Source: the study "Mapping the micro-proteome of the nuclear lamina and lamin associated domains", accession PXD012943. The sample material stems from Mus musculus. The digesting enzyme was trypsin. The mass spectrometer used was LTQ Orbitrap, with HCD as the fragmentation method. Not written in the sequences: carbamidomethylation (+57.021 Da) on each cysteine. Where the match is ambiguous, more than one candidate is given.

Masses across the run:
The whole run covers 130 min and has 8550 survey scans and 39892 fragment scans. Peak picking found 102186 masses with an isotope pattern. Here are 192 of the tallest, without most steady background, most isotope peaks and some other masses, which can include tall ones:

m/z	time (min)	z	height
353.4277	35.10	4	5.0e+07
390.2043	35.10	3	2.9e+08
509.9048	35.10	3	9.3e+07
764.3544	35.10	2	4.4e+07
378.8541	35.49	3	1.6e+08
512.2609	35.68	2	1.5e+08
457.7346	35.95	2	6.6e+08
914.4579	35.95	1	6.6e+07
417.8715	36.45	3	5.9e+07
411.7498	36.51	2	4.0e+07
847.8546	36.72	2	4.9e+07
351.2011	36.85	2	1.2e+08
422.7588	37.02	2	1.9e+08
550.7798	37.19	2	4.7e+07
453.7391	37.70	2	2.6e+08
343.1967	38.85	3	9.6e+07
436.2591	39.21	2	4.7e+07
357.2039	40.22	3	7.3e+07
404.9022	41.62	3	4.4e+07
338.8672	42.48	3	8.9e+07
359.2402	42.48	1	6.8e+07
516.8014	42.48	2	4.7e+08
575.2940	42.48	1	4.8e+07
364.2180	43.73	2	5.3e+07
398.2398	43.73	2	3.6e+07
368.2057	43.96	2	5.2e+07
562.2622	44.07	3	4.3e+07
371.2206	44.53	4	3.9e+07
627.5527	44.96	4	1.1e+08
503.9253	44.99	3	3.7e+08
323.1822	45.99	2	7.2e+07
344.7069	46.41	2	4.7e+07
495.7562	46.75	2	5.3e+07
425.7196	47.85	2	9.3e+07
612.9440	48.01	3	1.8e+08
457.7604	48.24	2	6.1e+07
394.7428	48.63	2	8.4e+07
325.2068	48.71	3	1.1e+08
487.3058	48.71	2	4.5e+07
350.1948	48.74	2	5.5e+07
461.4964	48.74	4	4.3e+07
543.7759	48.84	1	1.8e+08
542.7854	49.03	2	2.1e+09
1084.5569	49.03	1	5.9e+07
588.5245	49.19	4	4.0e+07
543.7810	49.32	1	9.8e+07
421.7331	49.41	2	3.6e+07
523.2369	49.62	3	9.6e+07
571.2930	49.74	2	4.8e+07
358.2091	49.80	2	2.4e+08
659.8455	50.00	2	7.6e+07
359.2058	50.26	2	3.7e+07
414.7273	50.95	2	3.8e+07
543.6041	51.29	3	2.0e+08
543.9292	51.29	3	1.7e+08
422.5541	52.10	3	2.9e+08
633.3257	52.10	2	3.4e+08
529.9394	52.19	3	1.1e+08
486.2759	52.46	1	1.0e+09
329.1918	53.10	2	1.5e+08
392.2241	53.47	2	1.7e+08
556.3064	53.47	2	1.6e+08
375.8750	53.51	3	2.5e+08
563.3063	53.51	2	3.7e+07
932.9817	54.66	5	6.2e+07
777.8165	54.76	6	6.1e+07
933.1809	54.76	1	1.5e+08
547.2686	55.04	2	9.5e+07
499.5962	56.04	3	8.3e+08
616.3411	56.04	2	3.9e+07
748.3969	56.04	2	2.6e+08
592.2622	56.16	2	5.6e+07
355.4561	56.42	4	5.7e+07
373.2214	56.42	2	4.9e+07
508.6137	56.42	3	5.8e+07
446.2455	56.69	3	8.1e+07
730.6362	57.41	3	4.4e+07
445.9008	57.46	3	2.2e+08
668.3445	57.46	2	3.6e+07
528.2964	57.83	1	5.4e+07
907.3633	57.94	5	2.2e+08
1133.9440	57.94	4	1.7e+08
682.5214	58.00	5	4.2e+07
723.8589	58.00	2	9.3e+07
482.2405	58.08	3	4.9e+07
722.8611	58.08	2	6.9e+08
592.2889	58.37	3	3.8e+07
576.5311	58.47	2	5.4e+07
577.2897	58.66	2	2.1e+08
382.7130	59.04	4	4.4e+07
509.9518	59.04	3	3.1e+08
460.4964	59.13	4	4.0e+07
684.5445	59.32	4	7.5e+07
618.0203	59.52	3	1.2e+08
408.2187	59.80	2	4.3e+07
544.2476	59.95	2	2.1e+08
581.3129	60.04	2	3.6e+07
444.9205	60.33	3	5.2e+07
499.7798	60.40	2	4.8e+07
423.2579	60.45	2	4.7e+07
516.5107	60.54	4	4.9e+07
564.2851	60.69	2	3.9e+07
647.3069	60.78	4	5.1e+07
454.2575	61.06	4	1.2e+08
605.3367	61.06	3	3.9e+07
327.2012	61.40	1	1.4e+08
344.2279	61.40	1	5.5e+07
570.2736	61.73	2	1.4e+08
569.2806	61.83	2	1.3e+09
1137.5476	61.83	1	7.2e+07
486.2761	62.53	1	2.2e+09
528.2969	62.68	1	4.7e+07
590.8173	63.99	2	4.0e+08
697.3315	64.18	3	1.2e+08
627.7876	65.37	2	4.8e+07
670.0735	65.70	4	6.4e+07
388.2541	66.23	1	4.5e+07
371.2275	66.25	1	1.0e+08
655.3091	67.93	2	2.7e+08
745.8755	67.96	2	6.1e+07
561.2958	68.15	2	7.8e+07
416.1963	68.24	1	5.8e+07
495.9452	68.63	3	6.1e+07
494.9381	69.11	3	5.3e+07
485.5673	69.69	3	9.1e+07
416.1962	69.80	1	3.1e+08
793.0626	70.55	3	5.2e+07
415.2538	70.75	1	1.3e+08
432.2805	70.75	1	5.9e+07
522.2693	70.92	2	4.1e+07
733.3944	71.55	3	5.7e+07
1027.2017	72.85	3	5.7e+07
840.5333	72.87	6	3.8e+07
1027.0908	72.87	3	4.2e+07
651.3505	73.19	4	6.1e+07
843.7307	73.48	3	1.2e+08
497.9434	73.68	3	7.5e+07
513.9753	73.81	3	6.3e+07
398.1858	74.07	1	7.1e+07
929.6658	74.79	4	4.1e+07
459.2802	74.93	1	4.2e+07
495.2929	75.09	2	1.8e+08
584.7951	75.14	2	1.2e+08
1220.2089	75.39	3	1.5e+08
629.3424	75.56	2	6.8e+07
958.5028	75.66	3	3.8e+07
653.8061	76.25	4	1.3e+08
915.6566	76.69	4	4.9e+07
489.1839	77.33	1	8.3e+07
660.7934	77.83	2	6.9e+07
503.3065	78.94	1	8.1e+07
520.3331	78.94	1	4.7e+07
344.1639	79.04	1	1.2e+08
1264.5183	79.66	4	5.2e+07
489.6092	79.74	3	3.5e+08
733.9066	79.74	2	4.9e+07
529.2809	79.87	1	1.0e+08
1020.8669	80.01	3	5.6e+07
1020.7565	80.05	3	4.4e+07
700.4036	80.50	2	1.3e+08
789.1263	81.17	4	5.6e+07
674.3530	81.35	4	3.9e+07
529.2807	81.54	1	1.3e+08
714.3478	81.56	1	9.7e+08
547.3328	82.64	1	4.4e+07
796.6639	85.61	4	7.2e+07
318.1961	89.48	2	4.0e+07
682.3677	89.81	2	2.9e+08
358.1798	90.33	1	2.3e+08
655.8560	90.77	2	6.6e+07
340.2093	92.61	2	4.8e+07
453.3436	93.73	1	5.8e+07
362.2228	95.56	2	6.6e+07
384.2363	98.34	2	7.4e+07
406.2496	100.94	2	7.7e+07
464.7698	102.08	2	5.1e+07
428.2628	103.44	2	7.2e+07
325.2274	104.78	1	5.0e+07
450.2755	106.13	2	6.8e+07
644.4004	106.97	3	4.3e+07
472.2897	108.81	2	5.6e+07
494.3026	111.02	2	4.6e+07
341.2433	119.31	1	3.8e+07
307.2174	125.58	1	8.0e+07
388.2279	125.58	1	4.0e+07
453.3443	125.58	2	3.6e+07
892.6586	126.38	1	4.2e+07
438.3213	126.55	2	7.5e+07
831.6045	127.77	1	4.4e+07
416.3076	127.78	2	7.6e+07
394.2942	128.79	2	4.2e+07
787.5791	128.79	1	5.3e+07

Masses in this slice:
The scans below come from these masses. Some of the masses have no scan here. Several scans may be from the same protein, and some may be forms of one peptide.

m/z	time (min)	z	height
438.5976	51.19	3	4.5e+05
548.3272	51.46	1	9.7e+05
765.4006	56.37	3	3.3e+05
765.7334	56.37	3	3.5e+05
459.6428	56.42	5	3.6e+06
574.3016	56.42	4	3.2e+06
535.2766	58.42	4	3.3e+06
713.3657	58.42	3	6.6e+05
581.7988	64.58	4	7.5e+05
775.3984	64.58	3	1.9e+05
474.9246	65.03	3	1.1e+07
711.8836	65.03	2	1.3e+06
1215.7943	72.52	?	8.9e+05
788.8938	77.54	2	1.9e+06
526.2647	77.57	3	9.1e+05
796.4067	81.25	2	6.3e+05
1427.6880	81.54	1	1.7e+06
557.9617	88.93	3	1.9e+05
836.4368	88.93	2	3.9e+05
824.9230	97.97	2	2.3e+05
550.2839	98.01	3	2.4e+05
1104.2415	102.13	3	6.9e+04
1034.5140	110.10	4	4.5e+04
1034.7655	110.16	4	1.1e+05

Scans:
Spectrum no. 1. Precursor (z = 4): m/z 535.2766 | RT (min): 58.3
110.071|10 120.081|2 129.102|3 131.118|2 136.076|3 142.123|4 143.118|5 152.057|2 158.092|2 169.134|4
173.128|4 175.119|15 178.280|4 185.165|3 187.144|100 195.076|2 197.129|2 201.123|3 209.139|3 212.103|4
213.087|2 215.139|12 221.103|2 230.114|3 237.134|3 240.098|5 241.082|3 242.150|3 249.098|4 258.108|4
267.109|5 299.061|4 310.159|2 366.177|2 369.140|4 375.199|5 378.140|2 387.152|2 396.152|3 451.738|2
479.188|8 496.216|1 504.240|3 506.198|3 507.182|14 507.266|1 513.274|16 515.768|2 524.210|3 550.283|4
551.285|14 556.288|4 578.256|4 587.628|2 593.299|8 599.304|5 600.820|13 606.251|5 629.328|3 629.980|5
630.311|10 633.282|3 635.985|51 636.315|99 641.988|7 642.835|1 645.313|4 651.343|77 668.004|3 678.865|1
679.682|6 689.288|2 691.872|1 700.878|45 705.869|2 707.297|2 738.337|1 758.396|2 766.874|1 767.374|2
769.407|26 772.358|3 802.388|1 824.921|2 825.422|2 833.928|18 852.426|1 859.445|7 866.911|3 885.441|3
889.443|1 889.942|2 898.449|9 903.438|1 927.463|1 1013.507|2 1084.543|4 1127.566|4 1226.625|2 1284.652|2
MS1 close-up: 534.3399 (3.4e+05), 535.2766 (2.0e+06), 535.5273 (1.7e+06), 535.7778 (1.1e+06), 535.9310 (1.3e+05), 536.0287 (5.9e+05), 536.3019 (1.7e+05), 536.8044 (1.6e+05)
Possible sequences:
1) TLQEEHVTVAQLREEAER 99%
Explained peaks: 187.144 a2, 651.343 y11 2+, 700.878 y12 2+, 769.407 y13 2+, 833.928 y14 2+, 513.274 y13 3+, 175.119 y1, 551.285 y9 2+, 600.820 y10 2+, 215.139 b2, 110.071 Imm-H, 898.449 y15 2+, 641.988 y16 3+, 679.682 y17 3+, 240.098 internal-QE-H2O, 599.304 y15 3+, 267.109 internal-EH, 375.199 y3, 173.128 internal-VT-CO, 249.098 internal-EH-H2O, 556.288 y14 3+, 369.140 internal-QEE-H2O, 1084.543 y9-NH3, 258.108 internal-QE, 209.139 internal-HV-CO, 201.123 internal-VT, 524.210 internal-QEEH, 885.441 y7-NH3, 237.134 internal-HV, 230.114 internal-QE-CO, 396.152 internal-EEH, 242.150 internal-LQ, 633.282 y5, 504.240 y4, 772.358 y6-NH3, 378.140 internal-EEH-H2O, 515.768 y8 2+, 825.422 y14-NH3 2+, 387.152 internal-QEE, 366.177 internal-EHV, 824.921 y14-H2O 2+, 158.092 y1-NH3, 1013.507 y8-NH3, 197.129 b2-H2O, 1284.652 y11-NH3, 889.942 y15-NH3 2+, 451.738 y7 2+, 691.872 y12-H2O 2+, 889.443 y15-H2O 2+, 642.835 y11-NH3 2+, 738.337 b6

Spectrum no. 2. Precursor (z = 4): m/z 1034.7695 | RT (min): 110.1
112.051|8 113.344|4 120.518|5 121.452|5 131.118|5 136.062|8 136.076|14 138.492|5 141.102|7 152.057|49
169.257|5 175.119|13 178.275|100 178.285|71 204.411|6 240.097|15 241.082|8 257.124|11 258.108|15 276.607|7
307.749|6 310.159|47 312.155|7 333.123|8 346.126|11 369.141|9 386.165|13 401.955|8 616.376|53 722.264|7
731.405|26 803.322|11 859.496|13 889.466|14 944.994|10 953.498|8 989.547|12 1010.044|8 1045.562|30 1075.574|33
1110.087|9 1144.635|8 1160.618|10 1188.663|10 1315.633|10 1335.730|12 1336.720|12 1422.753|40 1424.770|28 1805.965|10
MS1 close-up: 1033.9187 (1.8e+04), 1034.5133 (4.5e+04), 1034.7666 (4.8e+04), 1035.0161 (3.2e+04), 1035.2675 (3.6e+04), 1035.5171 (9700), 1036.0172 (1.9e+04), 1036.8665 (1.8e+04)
Possible sequences:
1) SEEM[+15.9949]QTVQQEQILQETQALQK[+226.0776]SFLSEKDSLLQR selected as M+1 25%
2) SEEM[+15.9949]QTVQQEQILQETQALQ[+0.9840]K[+226.0776]SFLSEKDSLLQR 15%
Explained peaks for the first candidate: 616.376 y5, 1422.753 y12, 1075.574 y9, 731.405 y6, 859.496 y7, 175.119 y1, 386.165 internal-QQE, 1335.730 y11, 346.126 b3, 803.322 b7-H2O, 1188.663 y10, 722.264 b6

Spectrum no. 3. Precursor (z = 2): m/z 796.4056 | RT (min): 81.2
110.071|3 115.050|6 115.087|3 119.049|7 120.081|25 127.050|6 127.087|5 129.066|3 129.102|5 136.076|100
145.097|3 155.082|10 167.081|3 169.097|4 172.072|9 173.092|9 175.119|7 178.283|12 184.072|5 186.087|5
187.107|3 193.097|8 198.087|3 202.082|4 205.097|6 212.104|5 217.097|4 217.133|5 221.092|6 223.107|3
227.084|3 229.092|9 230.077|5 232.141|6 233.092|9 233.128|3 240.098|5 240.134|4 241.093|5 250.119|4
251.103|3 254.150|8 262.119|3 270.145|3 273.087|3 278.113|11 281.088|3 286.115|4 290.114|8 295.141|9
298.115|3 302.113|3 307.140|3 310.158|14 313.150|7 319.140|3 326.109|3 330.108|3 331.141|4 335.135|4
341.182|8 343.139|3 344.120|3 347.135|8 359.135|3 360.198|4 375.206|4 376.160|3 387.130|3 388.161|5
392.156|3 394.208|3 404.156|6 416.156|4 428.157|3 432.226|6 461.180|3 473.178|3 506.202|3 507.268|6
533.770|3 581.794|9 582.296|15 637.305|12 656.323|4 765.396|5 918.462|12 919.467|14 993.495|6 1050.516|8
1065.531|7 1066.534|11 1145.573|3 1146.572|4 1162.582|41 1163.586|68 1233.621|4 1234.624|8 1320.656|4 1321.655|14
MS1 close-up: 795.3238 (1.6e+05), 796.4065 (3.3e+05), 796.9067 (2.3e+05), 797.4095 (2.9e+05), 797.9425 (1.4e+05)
Possible sequences:
1) ATVSAPFGK[+226.0776]FQGR 90%
Explained peaks: 1162.582 y8, 120.081 Imm-F, 919.467 y6 iso1, 918.462 y6, 155.082 b2-H2O, 173.092 b2, 581.794 y8 2+, 254.150 b3-H2O, 341.182 b4-H2O, 175.119 y1, 1065.531 y7, 507.268 y4, 232.141 y2, 656.323 internal-PFGK[+226.0776], 1320.656 y10, 360.198 y3, 1233.621 y9, 145.097 a2

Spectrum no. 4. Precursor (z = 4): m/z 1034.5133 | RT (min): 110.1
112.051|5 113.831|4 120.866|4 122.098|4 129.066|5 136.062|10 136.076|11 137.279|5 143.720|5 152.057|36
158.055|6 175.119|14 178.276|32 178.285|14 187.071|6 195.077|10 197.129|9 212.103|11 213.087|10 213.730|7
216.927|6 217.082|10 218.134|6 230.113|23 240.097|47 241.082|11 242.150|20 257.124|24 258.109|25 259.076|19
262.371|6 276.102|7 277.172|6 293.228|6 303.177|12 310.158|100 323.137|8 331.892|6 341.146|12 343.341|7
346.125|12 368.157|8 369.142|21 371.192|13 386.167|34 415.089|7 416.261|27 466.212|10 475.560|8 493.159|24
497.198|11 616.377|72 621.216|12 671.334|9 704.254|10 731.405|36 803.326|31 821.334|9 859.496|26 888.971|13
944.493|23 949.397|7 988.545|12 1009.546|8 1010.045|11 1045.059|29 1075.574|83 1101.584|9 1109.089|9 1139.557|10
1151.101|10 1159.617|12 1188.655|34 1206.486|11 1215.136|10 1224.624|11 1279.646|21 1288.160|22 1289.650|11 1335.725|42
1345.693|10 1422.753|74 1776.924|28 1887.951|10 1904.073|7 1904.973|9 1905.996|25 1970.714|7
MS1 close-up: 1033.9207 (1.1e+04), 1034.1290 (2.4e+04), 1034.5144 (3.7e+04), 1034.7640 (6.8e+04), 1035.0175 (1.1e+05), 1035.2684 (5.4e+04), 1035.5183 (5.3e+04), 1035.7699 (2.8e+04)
Possible sequences:
1) SEEM[+15.9949]QTVQQEQILQETQALQK[+226.0776]SFLSEKDSLLQR 90%
Explained peaks: 1075.574 y9, 1422.753 y12, 616.377 y5, 240.097 internal-QE-H2O, 1335.725 y11, 731.405 y6, 1188.655 y10, 386.167 internal-QQE, 803.326 b7-H2O, 1045.059 y16 2+, 1776.924 y13, 416.261 y3, 859.496 y7, 258.109 internal-QE, 257.124 internal-QQ, 493.159 b4, 230.113 internal-QT, 944.493 y14-NH3 2+, 1288.160 y20 2+, 1279.646 y20-NH3 2+, 242.150 internal-QI, 175.119 y1, 371.192 internal-EQI, 888.971 y13 2+, 303.177 y2, 1159.617 y18 2+, 988.545 y8, 621.216 b5, 346.125 b3, 1206.486 b10, 1010.045 y15 2+ iso1, 212.103 internal-QT-H2O, 217.082 b2, 704.254 b6-H2O, 1215.136 y19-H2O 2+, 1887.951 y14-NH3, 1151.101 y18-NH3 2+, 1904.973 y14, 1109.089 y17 2+, 821.334 b7, 1009.546 y15 2+, 368.157 internal-QQE-H2O, 949.397 b8, 276.102 internal-M[+15.9949]Q

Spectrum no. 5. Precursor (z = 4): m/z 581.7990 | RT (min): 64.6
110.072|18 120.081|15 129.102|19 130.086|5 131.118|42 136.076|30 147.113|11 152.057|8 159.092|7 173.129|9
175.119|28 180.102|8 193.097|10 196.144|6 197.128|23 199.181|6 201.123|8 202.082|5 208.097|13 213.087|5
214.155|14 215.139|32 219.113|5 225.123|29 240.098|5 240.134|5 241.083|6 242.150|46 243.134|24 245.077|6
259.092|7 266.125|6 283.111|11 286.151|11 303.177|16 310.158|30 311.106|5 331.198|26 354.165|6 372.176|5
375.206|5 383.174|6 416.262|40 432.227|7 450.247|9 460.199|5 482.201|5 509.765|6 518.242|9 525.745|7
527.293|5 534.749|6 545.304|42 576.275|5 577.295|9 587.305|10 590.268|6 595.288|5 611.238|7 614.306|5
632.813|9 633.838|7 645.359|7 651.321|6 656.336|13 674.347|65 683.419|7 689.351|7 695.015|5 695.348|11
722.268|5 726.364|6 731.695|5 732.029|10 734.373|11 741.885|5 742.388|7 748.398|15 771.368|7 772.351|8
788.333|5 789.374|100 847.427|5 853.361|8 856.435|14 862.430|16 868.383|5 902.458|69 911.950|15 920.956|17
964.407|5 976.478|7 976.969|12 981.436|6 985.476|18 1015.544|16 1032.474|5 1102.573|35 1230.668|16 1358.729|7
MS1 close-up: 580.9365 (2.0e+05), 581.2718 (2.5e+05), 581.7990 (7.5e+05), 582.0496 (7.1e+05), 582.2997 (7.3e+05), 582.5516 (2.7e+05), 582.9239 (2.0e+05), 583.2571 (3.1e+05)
Possible sequences:
1) LQLEETDHQKSILDEELQR 99%
Explained peaks: 789.374 y6, 902.458 y7, 674.347 y5, 242.150 b2, 545.304 y4, 416.262 y3, 1102.573 y9, 215.139 internal-LE-CO, 225.123 b2-NH3, 175.119 y1, 243.134 internal-LE, 110.072 Imm-H, 985.476 y16 2+, 920.956 y15 2+, 1230.668 y10, 1015.544 y8, 303.177 y2, 748.398 y12 2+, 911.950 y15-H2O 2+, 214.155 a2, 856.435 y14 2+, 656.336 y5-H2O, 976.969 y16-NH3 2+, 286.151 y2-NH3, 695.348 y17 3+ iso1, 173.129 internal-SI-CO, 577.295 precursor-H2O 4+, 772.351 y6-NH3, 201.123 internal-SI, 1358.729 y11, 976.478 y16-H2O 2+, 259.092 internal-EE, 771.368 y6-H2O, 354.165 internal-LEE-H2O, 266.125 internal-HQ, 241.083 internal-EE-H2O, 245.077 internal-DE, 695.015 y17 3+, 847.427 y14-H2O 2+, 482.201 internal-TDHQ, 527.293 y4-H2O, 372.176 internal-LEE, 614.306 y15 3+

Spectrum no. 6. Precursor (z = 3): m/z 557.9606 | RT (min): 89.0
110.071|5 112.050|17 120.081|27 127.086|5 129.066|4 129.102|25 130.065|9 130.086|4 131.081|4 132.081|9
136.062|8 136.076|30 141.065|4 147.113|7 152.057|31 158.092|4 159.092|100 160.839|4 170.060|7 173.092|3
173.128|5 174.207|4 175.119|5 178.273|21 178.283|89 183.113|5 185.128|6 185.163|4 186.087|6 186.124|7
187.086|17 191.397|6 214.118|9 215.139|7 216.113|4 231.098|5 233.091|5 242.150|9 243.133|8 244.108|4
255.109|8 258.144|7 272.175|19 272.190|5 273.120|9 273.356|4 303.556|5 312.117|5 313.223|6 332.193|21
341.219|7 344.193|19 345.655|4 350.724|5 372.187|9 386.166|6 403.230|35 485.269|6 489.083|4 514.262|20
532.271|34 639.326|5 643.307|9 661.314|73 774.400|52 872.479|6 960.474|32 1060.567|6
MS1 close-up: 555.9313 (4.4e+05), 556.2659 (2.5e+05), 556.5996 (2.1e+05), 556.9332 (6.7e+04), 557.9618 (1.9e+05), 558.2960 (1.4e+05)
Possible sequences:
1) GTNVIAGVWLEEAGQK 99%
Explained peaks: 159.092 Imm-W, 661.314 y6, 774.400 y7, 403.230 y4, 532.271 y5, 960.474 y8, 129.102 y1-H2O, 332.193 y3, 514.262 y5-H2O, 344.193 a4, 242.150 internal-IAG, 214.118 internal-NV, 372.187 b4, 273.120 b3, 643.307 y6-H2O, 255.109 b3-H2O, 243.133 internal-LE, 147.113 y1, 186.124 internal-NV-CO, 258.144 y2-NH3, 341.219 internal-VIAG, 215.139 internal-LE-CO, 185.128 internal-IA, 186.087 internal-GQ, 386.166 internal-EAGQ, 485.269 b5, 158.092 internal-GQ-CO, 129.066 internal-AG, 130.086 y1-NH3, 131.081 a2, 141.065 b2-H2O

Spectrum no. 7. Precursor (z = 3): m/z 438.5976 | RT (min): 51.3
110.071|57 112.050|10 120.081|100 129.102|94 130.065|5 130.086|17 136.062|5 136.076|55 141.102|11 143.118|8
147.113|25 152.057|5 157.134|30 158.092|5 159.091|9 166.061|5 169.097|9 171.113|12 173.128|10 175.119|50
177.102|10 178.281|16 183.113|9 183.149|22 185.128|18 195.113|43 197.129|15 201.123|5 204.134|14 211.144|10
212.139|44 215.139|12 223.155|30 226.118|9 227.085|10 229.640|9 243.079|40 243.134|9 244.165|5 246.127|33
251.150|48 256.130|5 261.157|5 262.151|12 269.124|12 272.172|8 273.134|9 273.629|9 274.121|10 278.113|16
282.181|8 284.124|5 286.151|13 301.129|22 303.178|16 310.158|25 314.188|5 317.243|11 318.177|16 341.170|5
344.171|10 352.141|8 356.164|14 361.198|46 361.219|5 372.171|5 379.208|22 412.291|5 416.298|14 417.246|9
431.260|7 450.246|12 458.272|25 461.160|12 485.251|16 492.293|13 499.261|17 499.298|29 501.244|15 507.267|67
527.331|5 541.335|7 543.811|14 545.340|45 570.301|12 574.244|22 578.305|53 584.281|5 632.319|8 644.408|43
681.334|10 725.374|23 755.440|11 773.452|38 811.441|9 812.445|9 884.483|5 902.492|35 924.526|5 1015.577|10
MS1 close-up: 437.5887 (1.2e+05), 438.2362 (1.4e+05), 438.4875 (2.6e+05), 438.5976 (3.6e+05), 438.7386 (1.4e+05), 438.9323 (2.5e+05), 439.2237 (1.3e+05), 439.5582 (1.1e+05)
Possible sequences:
1) KVALEEVERLK 99%
Explained peaks: 129.102 y1-H2O, 545.340 y4, 644.408 y5, 773.452 y6, 902.492 y7, 147.113 y1, 130.086 y1-NH3, 543.811 y9 2+, 416.298 y3, 755.440 y6-H2O, 141.102 b3-H2O 2+, 211.144 b2-NH3, 1015.577 y8, 282.181 b3-NH3, 541.335 b5, 527.331 y4-H2O, 884.483 y7-H2O, 412.291 b4
Likely co-fragmented peptide: HYCIVANPVSR, 3+, precursor 439.22. Ions: 175.119 y1, 262.151 y2, 301.129 b2, 361.219 y3, 458.272 y4, 461.160 b3, 574.244 b4

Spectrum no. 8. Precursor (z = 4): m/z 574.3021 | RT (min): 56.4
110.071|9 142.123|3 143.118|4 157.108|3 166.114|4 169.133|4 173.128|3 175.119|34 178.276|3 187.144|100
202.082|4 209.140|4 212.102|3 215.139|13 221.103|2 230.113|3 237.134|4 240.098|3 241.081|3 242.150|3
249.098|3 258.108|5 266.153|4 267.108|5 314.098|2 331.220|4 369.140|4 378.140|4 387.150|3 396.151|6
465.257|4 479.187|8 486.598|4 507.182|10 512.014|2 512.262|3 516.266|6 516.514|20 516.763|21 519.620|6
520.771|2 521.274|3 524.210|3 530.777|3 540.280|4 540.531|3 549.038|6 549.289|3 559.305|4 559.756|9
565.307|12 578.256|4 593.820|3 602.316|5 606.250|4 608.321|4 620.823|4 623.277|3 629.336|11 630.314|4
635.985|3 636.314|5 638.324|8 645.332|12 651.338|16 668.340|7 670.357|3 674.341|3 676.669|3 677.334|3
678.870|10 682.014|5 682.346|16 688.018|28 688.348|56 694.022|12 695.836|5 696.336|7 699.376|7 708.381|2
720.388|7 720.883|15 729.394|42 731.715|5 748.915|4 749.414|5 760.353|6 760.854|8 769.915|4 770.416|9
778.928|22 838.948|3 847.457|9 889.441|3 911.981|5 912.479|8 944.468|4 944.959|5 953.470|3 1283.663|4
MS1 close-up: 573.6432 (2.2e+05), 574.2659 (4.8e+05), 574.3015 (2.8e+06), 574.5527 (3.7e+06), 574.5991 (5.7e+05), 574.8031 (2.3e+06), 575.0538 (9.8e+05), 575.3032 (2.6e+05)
Against scan 1, this peptide measures about 156.10 Da heavier. Recurring here: scan 1's b2 and y1. Shifted by that mass, divided by the ion's charge: that scan's y8 2+ to 593.820 (y9 2+ here), y9 2+ to 629.336 (y10 2+ here), y10 2+ to 678.870 (y11 2+ here), y11 2+ to 729.394 (y12 2+ here), y12 2+ to 778.928 (y13 2+ here).
Possible sequences:
1) TLQEEHVTVAQLREEAERR 99%
Explained peaks: 187.144 a2, 729.394 y12 2+, 175.119 y1, 778.928 y13 2+, 651.338 y16 3+, 720.883 y12-NH3 2+, 215.139 b2, 565.307 y14 3+, 694.022 y17 3+, 629.336 y10 2+, 678.870 y11 2+, 770.416 y13-NH3 2+, 110.071 Imm-H, 847.457 y14 2+, 912.479 y15 2+ iso1, 720.388 y12-H2O 2+, 396.151 internal-EEH, 519.620 y13 3+, 549.038 y18 4+, 731.715 y18 3+, 911.981 y15 2+, 267.108 internal-EH, 258.108 internal-QE, 237.134 internal-HV, 209.140 internal-HV-CO, 620.823 y10-NH3 2+, 266.153 y4 2+, 378.140 internal-EEH-H2O, 608.321 y15 3+, 486.598 y12 3+, 369.140 internal-QEE-H2O, 166.114 y2 2+, 331.220 y2, 240.098 internal-QE-H2O, 249.098 internal-EH-H2O, 838.948 y14-NH3 2+, 242.150 internal-LQ, 593.820 y9 2+, 387.150 internal-QEE, 521.274 y8-NH3 2+, 670.357 y11-NH3 2+, 230.113 internal-QE-CO, 157.108 y1-H2O, 524.210 internal-QEEH, 549.289 y18 4+ iso1, 520.771 y17 4+

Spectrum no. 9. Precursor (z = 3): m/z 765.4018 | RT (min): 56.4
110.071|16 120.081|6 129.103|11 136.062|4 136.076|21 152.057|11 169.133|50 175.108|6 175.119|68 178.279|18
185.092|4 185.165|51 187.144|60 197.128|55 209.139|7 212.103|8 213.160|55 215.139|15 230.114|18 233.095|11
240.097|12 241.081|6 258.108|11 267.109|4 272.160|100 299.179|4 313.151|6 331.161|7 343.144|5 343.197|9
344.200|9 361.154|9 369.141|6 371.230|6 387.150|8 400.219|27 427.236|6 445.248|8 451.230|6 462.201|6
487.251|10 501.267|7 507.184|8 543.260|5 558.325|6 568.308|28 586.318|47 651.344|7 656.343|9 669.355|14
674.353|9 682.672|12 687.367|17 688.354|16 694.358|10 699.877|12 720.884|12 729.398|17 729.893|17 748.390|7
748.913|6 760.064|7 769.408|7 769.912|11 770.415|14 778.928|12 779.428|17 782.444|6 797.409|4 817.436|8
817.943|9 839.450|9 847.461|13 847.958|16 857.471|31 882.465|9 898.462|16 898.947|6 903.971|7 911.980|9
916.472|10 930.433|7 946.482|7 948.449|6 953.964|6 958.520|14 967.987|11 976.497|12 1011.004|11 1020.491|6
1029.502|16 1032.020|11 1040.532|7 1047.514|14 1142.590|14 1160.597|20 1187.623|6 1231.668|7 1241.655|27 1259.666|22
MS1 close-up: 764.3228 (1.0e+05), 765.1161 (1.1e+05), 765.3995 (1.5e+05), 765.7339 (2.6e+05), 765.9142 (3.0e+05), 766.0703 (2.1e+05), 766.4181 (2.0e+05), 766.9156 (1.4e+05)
The same neutral mass as scan 8, in a different charge state and at about the same time. The peaks in common include scan 8's b2, y1, y12 2+, y13 2+, y14 2+ and y15 2+.
Possible sequences:
1) TLQEEHVTVAQLREEAERR 99%
Explained peaks: 272.160 internal-TVA, 175.119 y1, 187.144 a2, 197.128 b2-H2O, 400.219 internal-TVAQ, 729.893 y12 2+ iso1, 729.398 y12 2+, 779.428 y13 2+ iso1, 110.071 Imm-H, 847.958 y14 2+ iso1, 215.139 b2, 770.415 y13-NH3 2+, 847.461 y14 2+, 720.884 y12-NH3 2+, 778.928 y13 2+, 976.497 y16 2+, 967.987 y16-NH3 2+, 1032.020 y17-NH3 2+, 343.197 b3, 911.980 y15 2+, 387.150 internal-QEE, 1040.532 y17 2+, 1020.491 b9-NH3, 369.141 internal-QEE-H2O, 371.230 internal-VTVA

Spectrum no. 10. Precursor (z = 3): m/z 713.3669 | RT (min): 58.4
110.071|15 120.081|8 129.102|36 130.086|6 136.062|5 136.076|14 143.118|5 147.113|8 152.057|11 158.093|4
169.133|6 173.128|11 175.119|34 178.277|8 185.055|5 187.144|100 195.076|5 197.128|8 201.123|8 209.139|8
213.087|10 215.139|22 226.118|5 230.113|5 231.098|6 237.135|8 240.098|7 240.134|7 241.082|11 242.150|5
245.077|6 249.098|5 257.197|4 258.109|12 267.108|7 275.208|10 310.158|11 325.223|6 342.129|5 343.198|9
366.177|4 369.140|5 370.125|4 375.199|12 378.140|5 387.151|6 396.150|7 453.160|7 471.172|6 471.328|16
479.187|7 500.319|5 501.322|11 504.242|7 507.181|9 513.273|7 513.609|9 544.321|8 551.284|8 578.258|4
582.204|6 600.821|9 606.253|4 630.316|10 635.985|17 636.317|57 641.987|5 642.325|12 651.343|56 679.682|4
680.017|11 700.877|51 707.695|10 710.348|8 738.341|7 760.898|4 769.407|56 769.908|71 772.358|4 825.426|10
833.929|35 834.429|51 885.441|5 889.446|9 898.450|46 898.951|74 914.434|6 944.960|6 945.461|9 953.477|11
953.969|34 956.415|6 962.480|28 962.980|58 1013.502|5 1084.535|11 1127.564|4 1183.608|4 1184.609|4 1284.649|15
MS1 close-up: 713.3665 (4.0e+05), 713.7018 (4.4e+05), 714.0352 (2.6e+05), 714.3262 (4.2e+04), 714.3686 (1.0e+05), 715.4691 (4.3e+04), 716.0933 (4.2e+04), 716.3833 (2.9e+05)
Same neutral mass as scan 1, in a different charge state and at about the same time. Recurring here: that scan's y10 2+, y11 2+, y12 2+, y13 2+, y14 2+, y15 2+, y16 3+ and y17 3+.
Possible sequences:
1) TLQEEHVTVAQLREEAER 99%
Explained peaks: 187.144 a2, 898.951 y15 2+ iso1, 769.908 y13 2+ iso1, 962.980 y16 2+ iso1, 769.407 y13 2+, 651.343 y11 2+, 834.429 y14 2+ iso1, 700.877 y12 2+, 898.450 y15 2+, 833.929 y14 2+, 175.119 y1, 953.969 y16-NH3 2+, 962.480 y16 2+, 215.139 b2, 110.071 Imm-H, 1284.649 y11-NH3, 375.199 y3, 258.109 internal-QE, 173.128 internal-VT-CO, 953.477 y16-H2O 2+, 1084.535 y9-NH3, 707.695 precursor-NH3 3+, 343.198 b3, 889.446 y15-H2O 2+, 600.821 y10 2+, 551.284 y9 2+, 237.135 internal-HV, 209.139 internal-HV-CO, 201.123 internal-VT, 197.128 b2-H2O, 710.348 a6, 504.242 y4, 396.150 internal-EEH, 738.341 b6, 267.108 internal-EH, 240.098 internal-QE-H2O, 387.151 internal-QEE, 230.113 internal-QE-CO, 369.140 internal-QEE-H2O, 242.150 internal-LQ, 1013.502 y8-NH3, 378.140 internal-EEH-H2O, 249.098 internal-EH-H2O, 885.441 y7-NH3, 641.987 y16 3+, 1184.609 y10-NH3 iso1, 760.898 y13-NH3 2+, 1183.608 y10-NH3, 679.682 y17 3+, 158.093 y1-NH3, 366.177 internal-EHV, 772.358 y6-NH3

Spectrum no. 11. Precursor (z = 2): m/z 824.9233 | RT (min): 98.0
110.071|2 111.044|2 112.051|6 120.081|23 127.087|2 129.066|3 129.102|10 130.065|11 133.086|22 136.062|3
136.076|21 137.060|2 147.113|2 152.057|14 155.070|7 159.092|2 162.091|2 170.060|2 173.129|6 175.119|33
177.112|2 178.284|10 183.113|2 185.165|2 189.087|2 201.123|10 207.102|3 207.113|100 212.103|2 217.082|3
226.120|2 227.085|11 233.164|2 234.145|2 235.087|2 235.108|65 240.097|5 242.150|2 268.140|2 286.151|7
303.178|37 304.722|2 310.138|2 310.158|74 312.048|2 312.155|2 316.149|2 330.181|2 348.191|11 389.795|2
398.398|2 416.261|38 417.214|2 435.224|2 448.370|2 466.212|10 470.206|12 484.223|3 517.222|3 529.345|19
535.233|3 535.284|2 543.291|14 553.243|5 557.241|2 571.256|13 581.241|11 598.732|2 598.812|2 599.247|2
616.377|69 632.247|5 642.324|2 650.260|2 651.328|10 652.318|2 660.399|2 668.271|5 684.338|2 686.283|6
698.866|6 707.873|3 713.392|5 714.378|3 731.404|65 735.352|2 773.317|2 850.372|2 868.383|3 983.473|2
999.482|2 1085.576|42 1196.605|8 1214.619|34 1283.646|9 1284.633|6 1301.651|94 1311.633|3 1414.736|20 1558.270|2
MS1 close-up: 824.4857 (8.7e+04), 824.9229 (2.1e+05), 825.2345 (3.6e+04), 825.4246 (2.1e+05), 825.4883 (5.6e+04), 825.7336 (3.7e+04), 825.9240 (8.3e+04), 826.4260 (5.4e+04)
Relative to scan 4, the neutral mass is about 2486.19 Da lighter. The peaks in common include scan 4's y1, y2, y3, y5 and y6.
Possible sequences:
1) SFLSEK[+226.0776]DSLLQR 90%
Explained peaks: 207.113 a2, 1301.651 y9, 616.377 y5, 731.404 y6, 235.108 b2, 1085.576 y7, 416.261 y3, 303.178 y2, 1214.619 y8, 175.119 y1, 120.081 Imm-F, 1414.736 y10, 529.345 y4, 543.291 y7 2+, 571.256 internal-SEK[+226.0776], 470.206 internal-K[+226.0776]D, 581.241 internal-EK[+226.0776]D-H2O, 348.191 b3, 201.123 internal-LS, 466.212 internal-EK[+226.0776]-H2O, 651.328 y9 2+, 1283.646 y9-H2O, 1196.605 y8-H2O, 286.151 y2-NH3, 1284.633 y9-NH3, 173.129 internal-LS-CO, 698.866 y10-H2O 2+, 686.283 internal-SEK[+226.0776]D, 713.392 y6-H2O, 553.243 internal-SEK[+226.0776]-H2O, 707.873 y10 2+, 714.378 y6-NH3, 217.082 internal-SE, 484.223 internal-EK[+226.0776], 417.214 b4-H2O, 183.113 internal-LS-H2O, 599.247 internal-EK[+226.0776]D, 316.149 internal-DSL, 242.150 internal-LQ, 435.224 b4, 684.338 internal-LSEK[+226.0776], 557.241 internal-K[+226.0776]DS, 189.087 internal-SE-CO, 642.324 y9-H2O 2+, 598.812 y8-H2O 2+, 330.181 b3-H2O

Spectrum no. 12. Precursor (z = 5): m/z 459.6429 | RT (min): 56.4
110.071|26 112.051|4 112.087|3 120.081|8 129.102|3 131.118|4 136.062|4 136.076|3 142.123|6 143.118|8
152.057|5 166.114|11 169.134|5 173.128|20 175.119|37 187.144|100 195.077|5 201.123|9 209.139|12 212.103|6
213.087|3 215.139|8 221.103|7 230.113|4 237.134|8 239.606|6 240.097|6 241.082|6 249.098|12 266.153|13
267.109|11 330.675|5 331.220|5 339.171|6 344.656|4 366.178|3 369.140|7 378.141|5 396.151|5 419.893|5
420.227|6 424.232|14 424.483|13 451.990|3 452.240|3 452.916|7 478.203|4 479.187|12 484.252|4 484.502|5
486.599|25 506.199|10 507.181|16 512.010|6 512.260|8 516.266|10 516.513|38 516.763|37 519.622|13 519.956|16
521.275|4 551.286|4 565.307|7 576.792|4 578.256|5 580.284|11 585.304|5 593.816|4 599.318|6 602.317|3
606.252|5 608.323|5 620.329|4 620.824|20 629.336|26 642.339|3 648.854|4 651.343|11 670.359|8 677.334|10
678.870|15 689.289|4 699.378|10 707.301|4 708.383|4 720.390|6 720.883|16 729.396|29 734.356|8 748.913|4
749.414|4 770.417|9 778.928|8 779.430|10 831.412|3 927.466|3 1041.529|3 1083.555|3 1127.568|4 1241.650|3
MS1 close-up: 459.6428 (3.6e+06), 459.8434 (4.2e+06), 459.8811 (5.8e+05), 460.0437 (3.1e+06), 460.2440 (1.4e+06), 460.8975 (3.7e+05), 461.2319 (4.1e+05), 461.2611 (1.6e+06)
Same neutral mass as scan 8, at another charge and at about the same time. The peaks in common include that scan's y10 2+, y11 2+, y12 2+, y12 3+, y13 2+, y13 3+, y14 3+ and y15 3+.
Possible sequences:
1) TLQEEHVTVAQLREEAERR 99%
Explained peaks: 187.144 a2, 175.119 y1, 729.396 y12 2+, 629.336 y10 2+, 110.071 Imm-H, 486.599 y12 3+, 173.128 internal-VT-CO, 620.824 y10-NH3 2+, 720.883 y12-NH3 2+, 519.956 y13 3+ iso1, 678.870 y11 2+, 519.622 y13 3+, 266.153 y4 2+, 209.139 internal-HV-CO, 249.098 internal-EH-H2O, 267.109 internal-EH, 166.114 y2 2+, 779.430 y13 2+ iso1, 201.123 internal-VT, 770.417 y13-NH3 2+, 778.928 y13 2+, 670.359 y11-NH3 2+, 237.134 internal-HV, 215.139 b2, 452.916 y11 3+, 565.307 y14 3+, 720.390 y12-H2O 2+, 420.227 y10 3+ iso1, 608.323 y15 3+, 330.675 y5 2+, 378.141 internal-EEH-H2O, 585.304 y9-NH3 2+, 396.151 internal-EEH, 419.893 y10 3+, 331.220 y2, 593.816 y9 2+, 521.275 y8-NH3 2+, 620.329 y10-H2O 2+, 366.178 internal-EHV, 112.087 Imm-R-NH3

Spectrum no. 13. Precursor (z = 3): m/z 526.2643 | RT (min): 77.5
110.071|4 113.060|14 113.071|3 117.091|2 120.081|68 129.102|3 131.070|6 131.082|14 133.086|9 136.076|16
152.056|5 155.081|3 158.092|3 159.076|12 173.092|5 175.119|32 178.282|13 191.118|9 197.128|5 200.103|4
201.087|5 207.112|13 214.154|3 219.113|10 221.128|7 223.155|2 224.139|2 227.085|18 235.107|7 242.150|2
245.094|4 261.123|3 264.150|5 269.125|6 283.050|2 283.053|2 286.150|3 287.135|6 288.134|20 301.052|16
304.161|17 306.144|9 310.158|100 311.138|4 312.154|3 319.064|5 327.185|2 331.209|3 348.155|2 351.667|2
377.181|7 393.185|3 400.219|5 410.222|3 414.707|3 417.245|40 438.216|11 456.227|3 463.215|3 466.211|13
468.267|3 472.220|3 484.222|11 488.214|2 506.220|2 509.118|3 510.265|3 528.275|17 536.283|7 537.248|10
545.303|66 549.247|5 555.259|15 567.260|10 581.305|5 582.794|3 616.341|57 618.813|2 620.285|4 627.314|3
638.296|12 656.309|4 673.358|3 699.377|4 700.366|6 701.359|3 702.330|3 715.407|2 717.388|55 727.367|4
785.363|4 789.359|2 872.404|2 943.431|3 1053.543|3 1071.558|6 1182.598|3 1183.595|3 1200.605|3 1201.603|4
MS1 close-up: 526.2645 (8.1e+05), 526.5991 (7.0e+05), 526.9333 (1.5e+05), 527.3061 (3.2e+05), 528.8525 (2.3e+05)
Possible sequences:
1) ASFAEK[+226.0776]TAQLER 90%
Explained peaks: 120.081 Imm-F, 545.303 y4, 616.341 y5, 717.388 y6, 417.245 y3, 175.119 y1, 288.134 b3-H2O, 528.275 y4-NH3, 304.161 y2, 555.259 internal-AEK[+226.0776], 131.082 a2, 207.112 internal-SF-CO, 466.211 internal-EK[+226.0776]-H2O, 159.076 b2, 484.222 internal-EK[+226.0776], 438.216 internal-K[+226.0776]T-H2O, 537.248 internal-AEK[+226.0776]-H2O, 219.113 internal-FA, 306.144 b3, 191.118 internal-FA-CO, 536.283 y7 2+, 377.181 b4, 235.107 internal-SF, 700.366 y6-NH3, 287.135 y2-NH3, 1071.558 y7, 264.150 y4-H2O 2+, 173.092 internal-TA, 201.087 internal-AE, 400.219 y3-NH3, 656.309 internal-AEK[+226.0776]T, 699.377 y6-H2O, 200.103 internal-AQ, 1201.603 y8 iso1, 702.330 internal-FAEK[+226.0776], 627.314 y9-H2O 2+, 456.227 internal-K[+226.0776]T, 1200.605 y8, 158.092 y1-NH3, 943.431 b7-H2O, 155.081 internal-TA-H2O, 1183.595 y8-H2O iso1, 472.220 b7-H2O 2+, 286.150 y2-H2O, 1182.598 y8-H2O, 1053.543 y7-H2O, 214.154 internal-QL-CO, 506.220 b5, 488.214 b5-H2O, 348.155 internal-FAE, 242.150 internal-QL

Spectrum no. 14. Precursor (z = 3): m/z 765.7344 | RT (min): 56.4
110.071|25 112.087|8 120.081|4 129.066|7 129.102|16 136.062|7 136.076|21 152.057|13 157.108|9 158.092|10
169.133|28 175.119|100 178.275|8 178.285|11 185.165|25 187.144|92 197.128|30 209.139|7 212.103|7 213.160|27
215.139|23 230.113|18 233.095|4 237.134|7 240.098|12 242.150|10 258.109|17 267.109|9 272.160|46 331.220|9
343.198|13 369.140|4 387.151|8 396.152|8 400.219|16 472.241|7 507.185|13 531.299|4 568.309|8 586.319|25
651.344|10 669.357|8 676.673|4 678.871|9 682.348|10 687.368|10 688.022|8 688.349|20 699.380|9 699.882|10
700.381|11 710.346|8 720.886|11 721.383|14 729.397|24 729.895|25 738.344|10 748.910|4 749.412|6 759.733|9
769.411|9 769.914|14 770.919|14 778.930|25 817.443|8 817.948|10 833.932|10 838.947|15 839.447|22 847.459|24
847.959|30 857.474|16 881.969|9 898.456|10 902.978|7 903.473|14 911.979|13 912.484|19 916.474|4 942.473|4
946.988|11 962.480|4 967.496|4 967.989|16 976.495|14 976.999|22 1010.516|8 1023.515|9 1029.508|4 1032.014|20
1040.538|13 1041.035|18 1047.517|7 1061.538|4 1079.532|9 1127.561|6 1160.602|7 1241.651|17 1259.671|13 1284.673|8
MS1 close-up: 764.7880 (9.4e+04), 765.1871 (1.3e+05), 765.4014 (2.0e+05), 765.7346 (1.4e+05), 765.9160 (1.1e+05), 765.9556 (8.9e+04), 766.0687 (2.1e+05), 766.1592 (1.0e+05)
Possible sequences:
1) TLQEEHVTVAQLREEAERR selected as M+1 99%
Explained peaks: 175.119 y1, 187.144 a2, 272.160 internal-TVA, 847.959 y14 2+ iso1, 197.128 b2-H2O, 110.071 Imm-H, 778.930 y13 2+, 729.895 y12 2+ iso1, 729.397 y12 2+, 847.459 y14 2+, 215.139 b2, 976.999 y16 2+ iso1, 839.447 y14-NH3 2+ iso1, 1032.014 y17-NH3 2+, 912.484 y15 2+ iso1, 1041.035 y17 2+ iso1, 967.989 y16-NH3 2+, 400.219 internal-TVAQ, 838.947 y14-NH3 2+, 903.473 y15-NH3 2+, 721.383 y12-NH3 2+ iso1, 976.495 y16 2+, 343.198 b3, 911.979 y15 2+, 1040.538 y17 2+, 720.886 y12-NH3 2+, 738.344 b6, 158.092 y1-NH3, 759.733 precursor-NH3 3+, 331.220 y2, 678.871 y11 2+, 157.108 y1-H2O, 387.151 internal-QEE, 112.087 Imm-R-NH3, 396.152 internal-EEH, 710.346 a6, 472.241 b4, 902.978 y15-H2O 2+, 967.496 y16-H2O 2+, 531.299 y4, 369.140 internal-QEE-H2O

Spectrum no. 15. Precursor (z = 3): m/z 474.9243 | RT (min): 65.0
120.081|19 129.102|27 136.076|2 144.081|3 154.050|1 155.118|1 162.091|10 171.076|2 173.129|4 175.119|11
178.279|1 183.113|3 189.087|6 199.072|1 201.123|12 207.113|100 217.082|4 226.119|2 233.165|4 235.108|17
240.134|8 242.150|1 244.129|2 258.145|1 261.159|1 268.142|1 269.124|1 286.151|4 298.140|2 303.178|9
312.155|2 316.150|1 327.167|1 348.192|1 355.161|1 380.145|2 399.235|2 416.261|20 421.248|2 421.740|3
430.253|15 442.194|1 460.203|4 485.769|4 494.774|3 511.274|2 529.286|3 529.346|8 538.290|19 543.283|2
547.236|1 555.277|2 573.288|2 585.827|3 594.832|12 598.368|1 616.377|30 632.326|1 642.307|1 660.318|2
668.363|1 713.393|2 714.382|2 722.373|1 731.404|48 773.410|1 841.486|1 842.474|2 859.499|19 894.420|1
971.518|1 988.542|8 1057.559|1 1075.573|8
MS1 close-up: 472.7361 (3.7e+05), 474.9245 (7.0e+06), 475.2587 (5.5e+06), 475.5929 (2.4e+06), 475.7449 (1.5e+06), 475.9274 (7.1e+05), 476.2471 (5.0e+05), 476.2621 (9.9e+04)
Against scan 11, this peptide measures about 226.08 Da lighter. Recurring here: scan 11's b2, b3, y1, y2, y3, y4, y5 and y6. Shifted by that mass, divided by the ion's charge: that scan's y7 to 859.499, y7 2+ to 430.253, y8 to 988.542, y9 to 1075.573, y9 2+ to 538.290.
Possible sequences:
1) SFLSEKDSLLQR 99%
Explained peaks: 207.113 a2, 731.404 y6, 616.377 y5, 416.261 y3, 859.499 y7, 120.081 Imm-F, 538.290 y9 2+, 235.108 b2, 430.253 y7 2+, 594.832 y10 2+, 201.123 internal-LS, 175.119 y1, 303.178 y2, 240.134 internal-EK-H2O, 1075.573 y9, 988.542 y8, 529.346 y4, 189.087 internal-SE-CO, 485.769 y8-H2O 2+, 173.129 internal-LS-CO, 286.151 y2-NH3, 460.203 internal-SEKD, 233.165 internal-FL-CO, 217.082 internal-SE, 421.740 y7-NH3 2+, 585.827 y10-H2O 2+, 183.113 internal-LS-H2O, 529.286 y9-H2O 2+, 494.774 y8 2+, 713.393 y6-H2O, 714.382 y6-NH3, 421.248 y7-H2O 2+, 244.129 internal-KD, 298.140 internal-DSL-H2O, 842.474 y7-NH3, 399.235 y3-NH3, 894.420 b8, 348.192 b3, 316.150 internal-DSL, 199.072 internal-SE-H2O, 242.150 internal-LQ, 971.518 y8-NH3, 598.368 y5-H2O, 258.145 internal-EK, 1057.559 y9-H2O, 261.159 internal-FL, 668.363 y11 2+, 841.486 y7-H2O

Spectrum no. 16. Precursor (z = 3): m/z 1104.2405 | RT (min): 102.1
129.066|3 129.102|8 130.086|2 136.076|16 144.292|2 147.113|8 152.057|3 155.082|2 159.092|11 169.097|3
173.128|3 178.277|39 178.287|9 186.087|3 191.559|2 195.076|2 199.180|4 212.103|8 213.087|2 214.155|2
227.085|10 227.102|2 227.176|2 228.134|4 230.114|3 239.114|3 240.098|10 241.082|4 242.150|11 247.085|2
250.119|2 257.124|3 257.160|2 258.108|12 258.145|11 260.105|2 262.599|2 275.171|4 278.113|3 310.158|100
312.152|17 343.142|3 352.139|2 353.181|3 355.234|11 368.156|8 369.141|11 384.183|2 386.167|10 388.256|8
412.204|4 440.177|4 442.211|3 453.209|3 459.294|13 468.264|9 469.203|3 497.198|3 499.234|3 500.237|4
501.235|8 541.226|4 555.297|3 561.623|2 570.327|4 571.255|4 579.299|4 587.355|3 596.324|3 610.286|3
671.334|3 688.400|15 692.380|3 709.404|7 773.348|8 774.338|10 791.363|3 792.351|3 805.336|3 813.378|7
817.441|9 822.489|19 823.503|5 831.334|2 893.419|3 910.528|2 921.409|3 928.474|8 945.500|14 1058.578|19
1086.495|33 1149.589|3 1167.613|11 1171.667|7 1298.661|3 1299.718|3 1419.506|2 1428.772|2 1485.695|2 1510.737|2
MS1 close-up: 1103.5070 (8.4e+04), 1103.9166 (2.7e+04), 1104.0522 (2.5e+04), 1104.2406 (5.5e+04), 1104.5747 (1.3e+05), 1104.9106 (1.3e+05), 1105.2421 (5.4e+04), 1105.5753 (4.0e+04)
Possible sequences:
1) LLQLK[+226.0776]SEEMQTVQQEQILQETQALQK 85%
Explained peaks: 1058.578 y9, 822.489 b5, 688.400 y6, 945.500 y8, 459.294 y4, 355.234 b3, 1167.613 b8, 258.145 y2-NH3, 386.167 internal-QQE, 817.441 y7, 388.256 y3, 368.156 internal-QQE-H2O, 147.113 y1, 129.102 y1-H2O, 928.474 y8-NH3, 709.404 internal-LQLK[+226.0776], 1171.667 y10, 275.171 y2, 199.180 a2, 571.255 internal-K[+226.0776]SE, 570.327 y5-NH3, 1299.718 y11, 1149.589 b8-H2O, 596.324 internal-QLK[+226.0776], 587.355 y5, 1298.661 b9, 555.297 internal-LK[+226.0776]S, 1510.737 b11-NH3, 1428.772 y12, 257.160 y2-H2O, 130.086 y1-NH3, 227.176 b2

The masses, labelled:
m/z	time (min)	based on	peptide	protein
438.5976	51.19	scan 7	KVALEEVERLK	Plec
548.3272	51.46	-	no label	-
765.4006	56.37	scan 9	TLQEEHVTVAQLREEAERR	Plec
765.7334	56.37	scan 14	TLQEEHVTVAQLREEAERR selected as M+1	Plec
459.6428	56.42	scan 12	TLQEEHVTVAQLREEAERR	Plec
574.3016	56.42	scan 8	TLQEEHVTVAQLREEAERR	Plec
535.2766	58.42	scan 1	TLQEEHVTVAQLREEAER	Plec
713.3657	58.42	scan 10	TLQEEHVTVAQLREEAER	Plec
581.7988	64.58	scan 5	LQLEETDHQKSILDEELQR	Plec
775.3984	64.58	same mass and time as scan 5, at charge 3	LQLEETDHQKSILDEELQR	Plec
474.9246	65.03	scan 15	SFLSEKDSLLQR	Plec
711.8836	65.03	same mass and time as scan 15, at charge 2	SFLSEKDSLLQR	Plec
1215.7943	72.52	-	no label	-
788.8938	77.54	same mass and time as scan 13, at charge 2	ASFAEK[+226.0776]TAQLER	Plec
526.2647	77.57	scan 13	ASFAEK[+226.0776]TAQLER	Plec
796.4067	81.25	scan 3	ATVSAPFGK[+226.0776]FQGR	Plec
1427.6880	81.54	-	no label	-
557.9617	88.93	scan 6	GTNVIAGVWLEEAGQK	Plec
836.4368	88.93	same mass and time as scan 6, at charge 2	GTNVIAGVWLEEAGQK	Plec
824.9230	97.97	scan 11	SFLSEK[+226.0776]DSLLQR	Plec
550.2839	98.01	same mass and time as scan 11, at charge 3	SFLSEK[+226.0776]DSLLQR	Plec
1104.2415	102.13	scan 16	LLQLK[+226.0776]SEEMQTVQQEQILQETQALQK	Plec
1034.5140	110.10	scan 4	SEEM[+15.9949]QTVQQEQILQETQALQK[+226.0776]SFLSEKDSLLQR	Plec
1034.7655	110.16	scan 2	SEEM[+15.9949]QTVQQEQILQETQALQK[+226.0776]SFLSEKDSLLQR selected as M+1 (only a guess)	Plec, if the peptide is right

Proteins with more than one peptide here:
- Scans 1, 3, 4, 5, 6, 7, 8, 9, 10, 11, 12, 13, 14, 15 and 16: 10 peptides of Plectin (Plec, Q9QXS1). These scans cover residues 1728-1758, 2150-2160, 2338-2356, 2613-2650, 3052-3064 and 3166-3181 of its 4691 residues. Scan 2 may belong here too.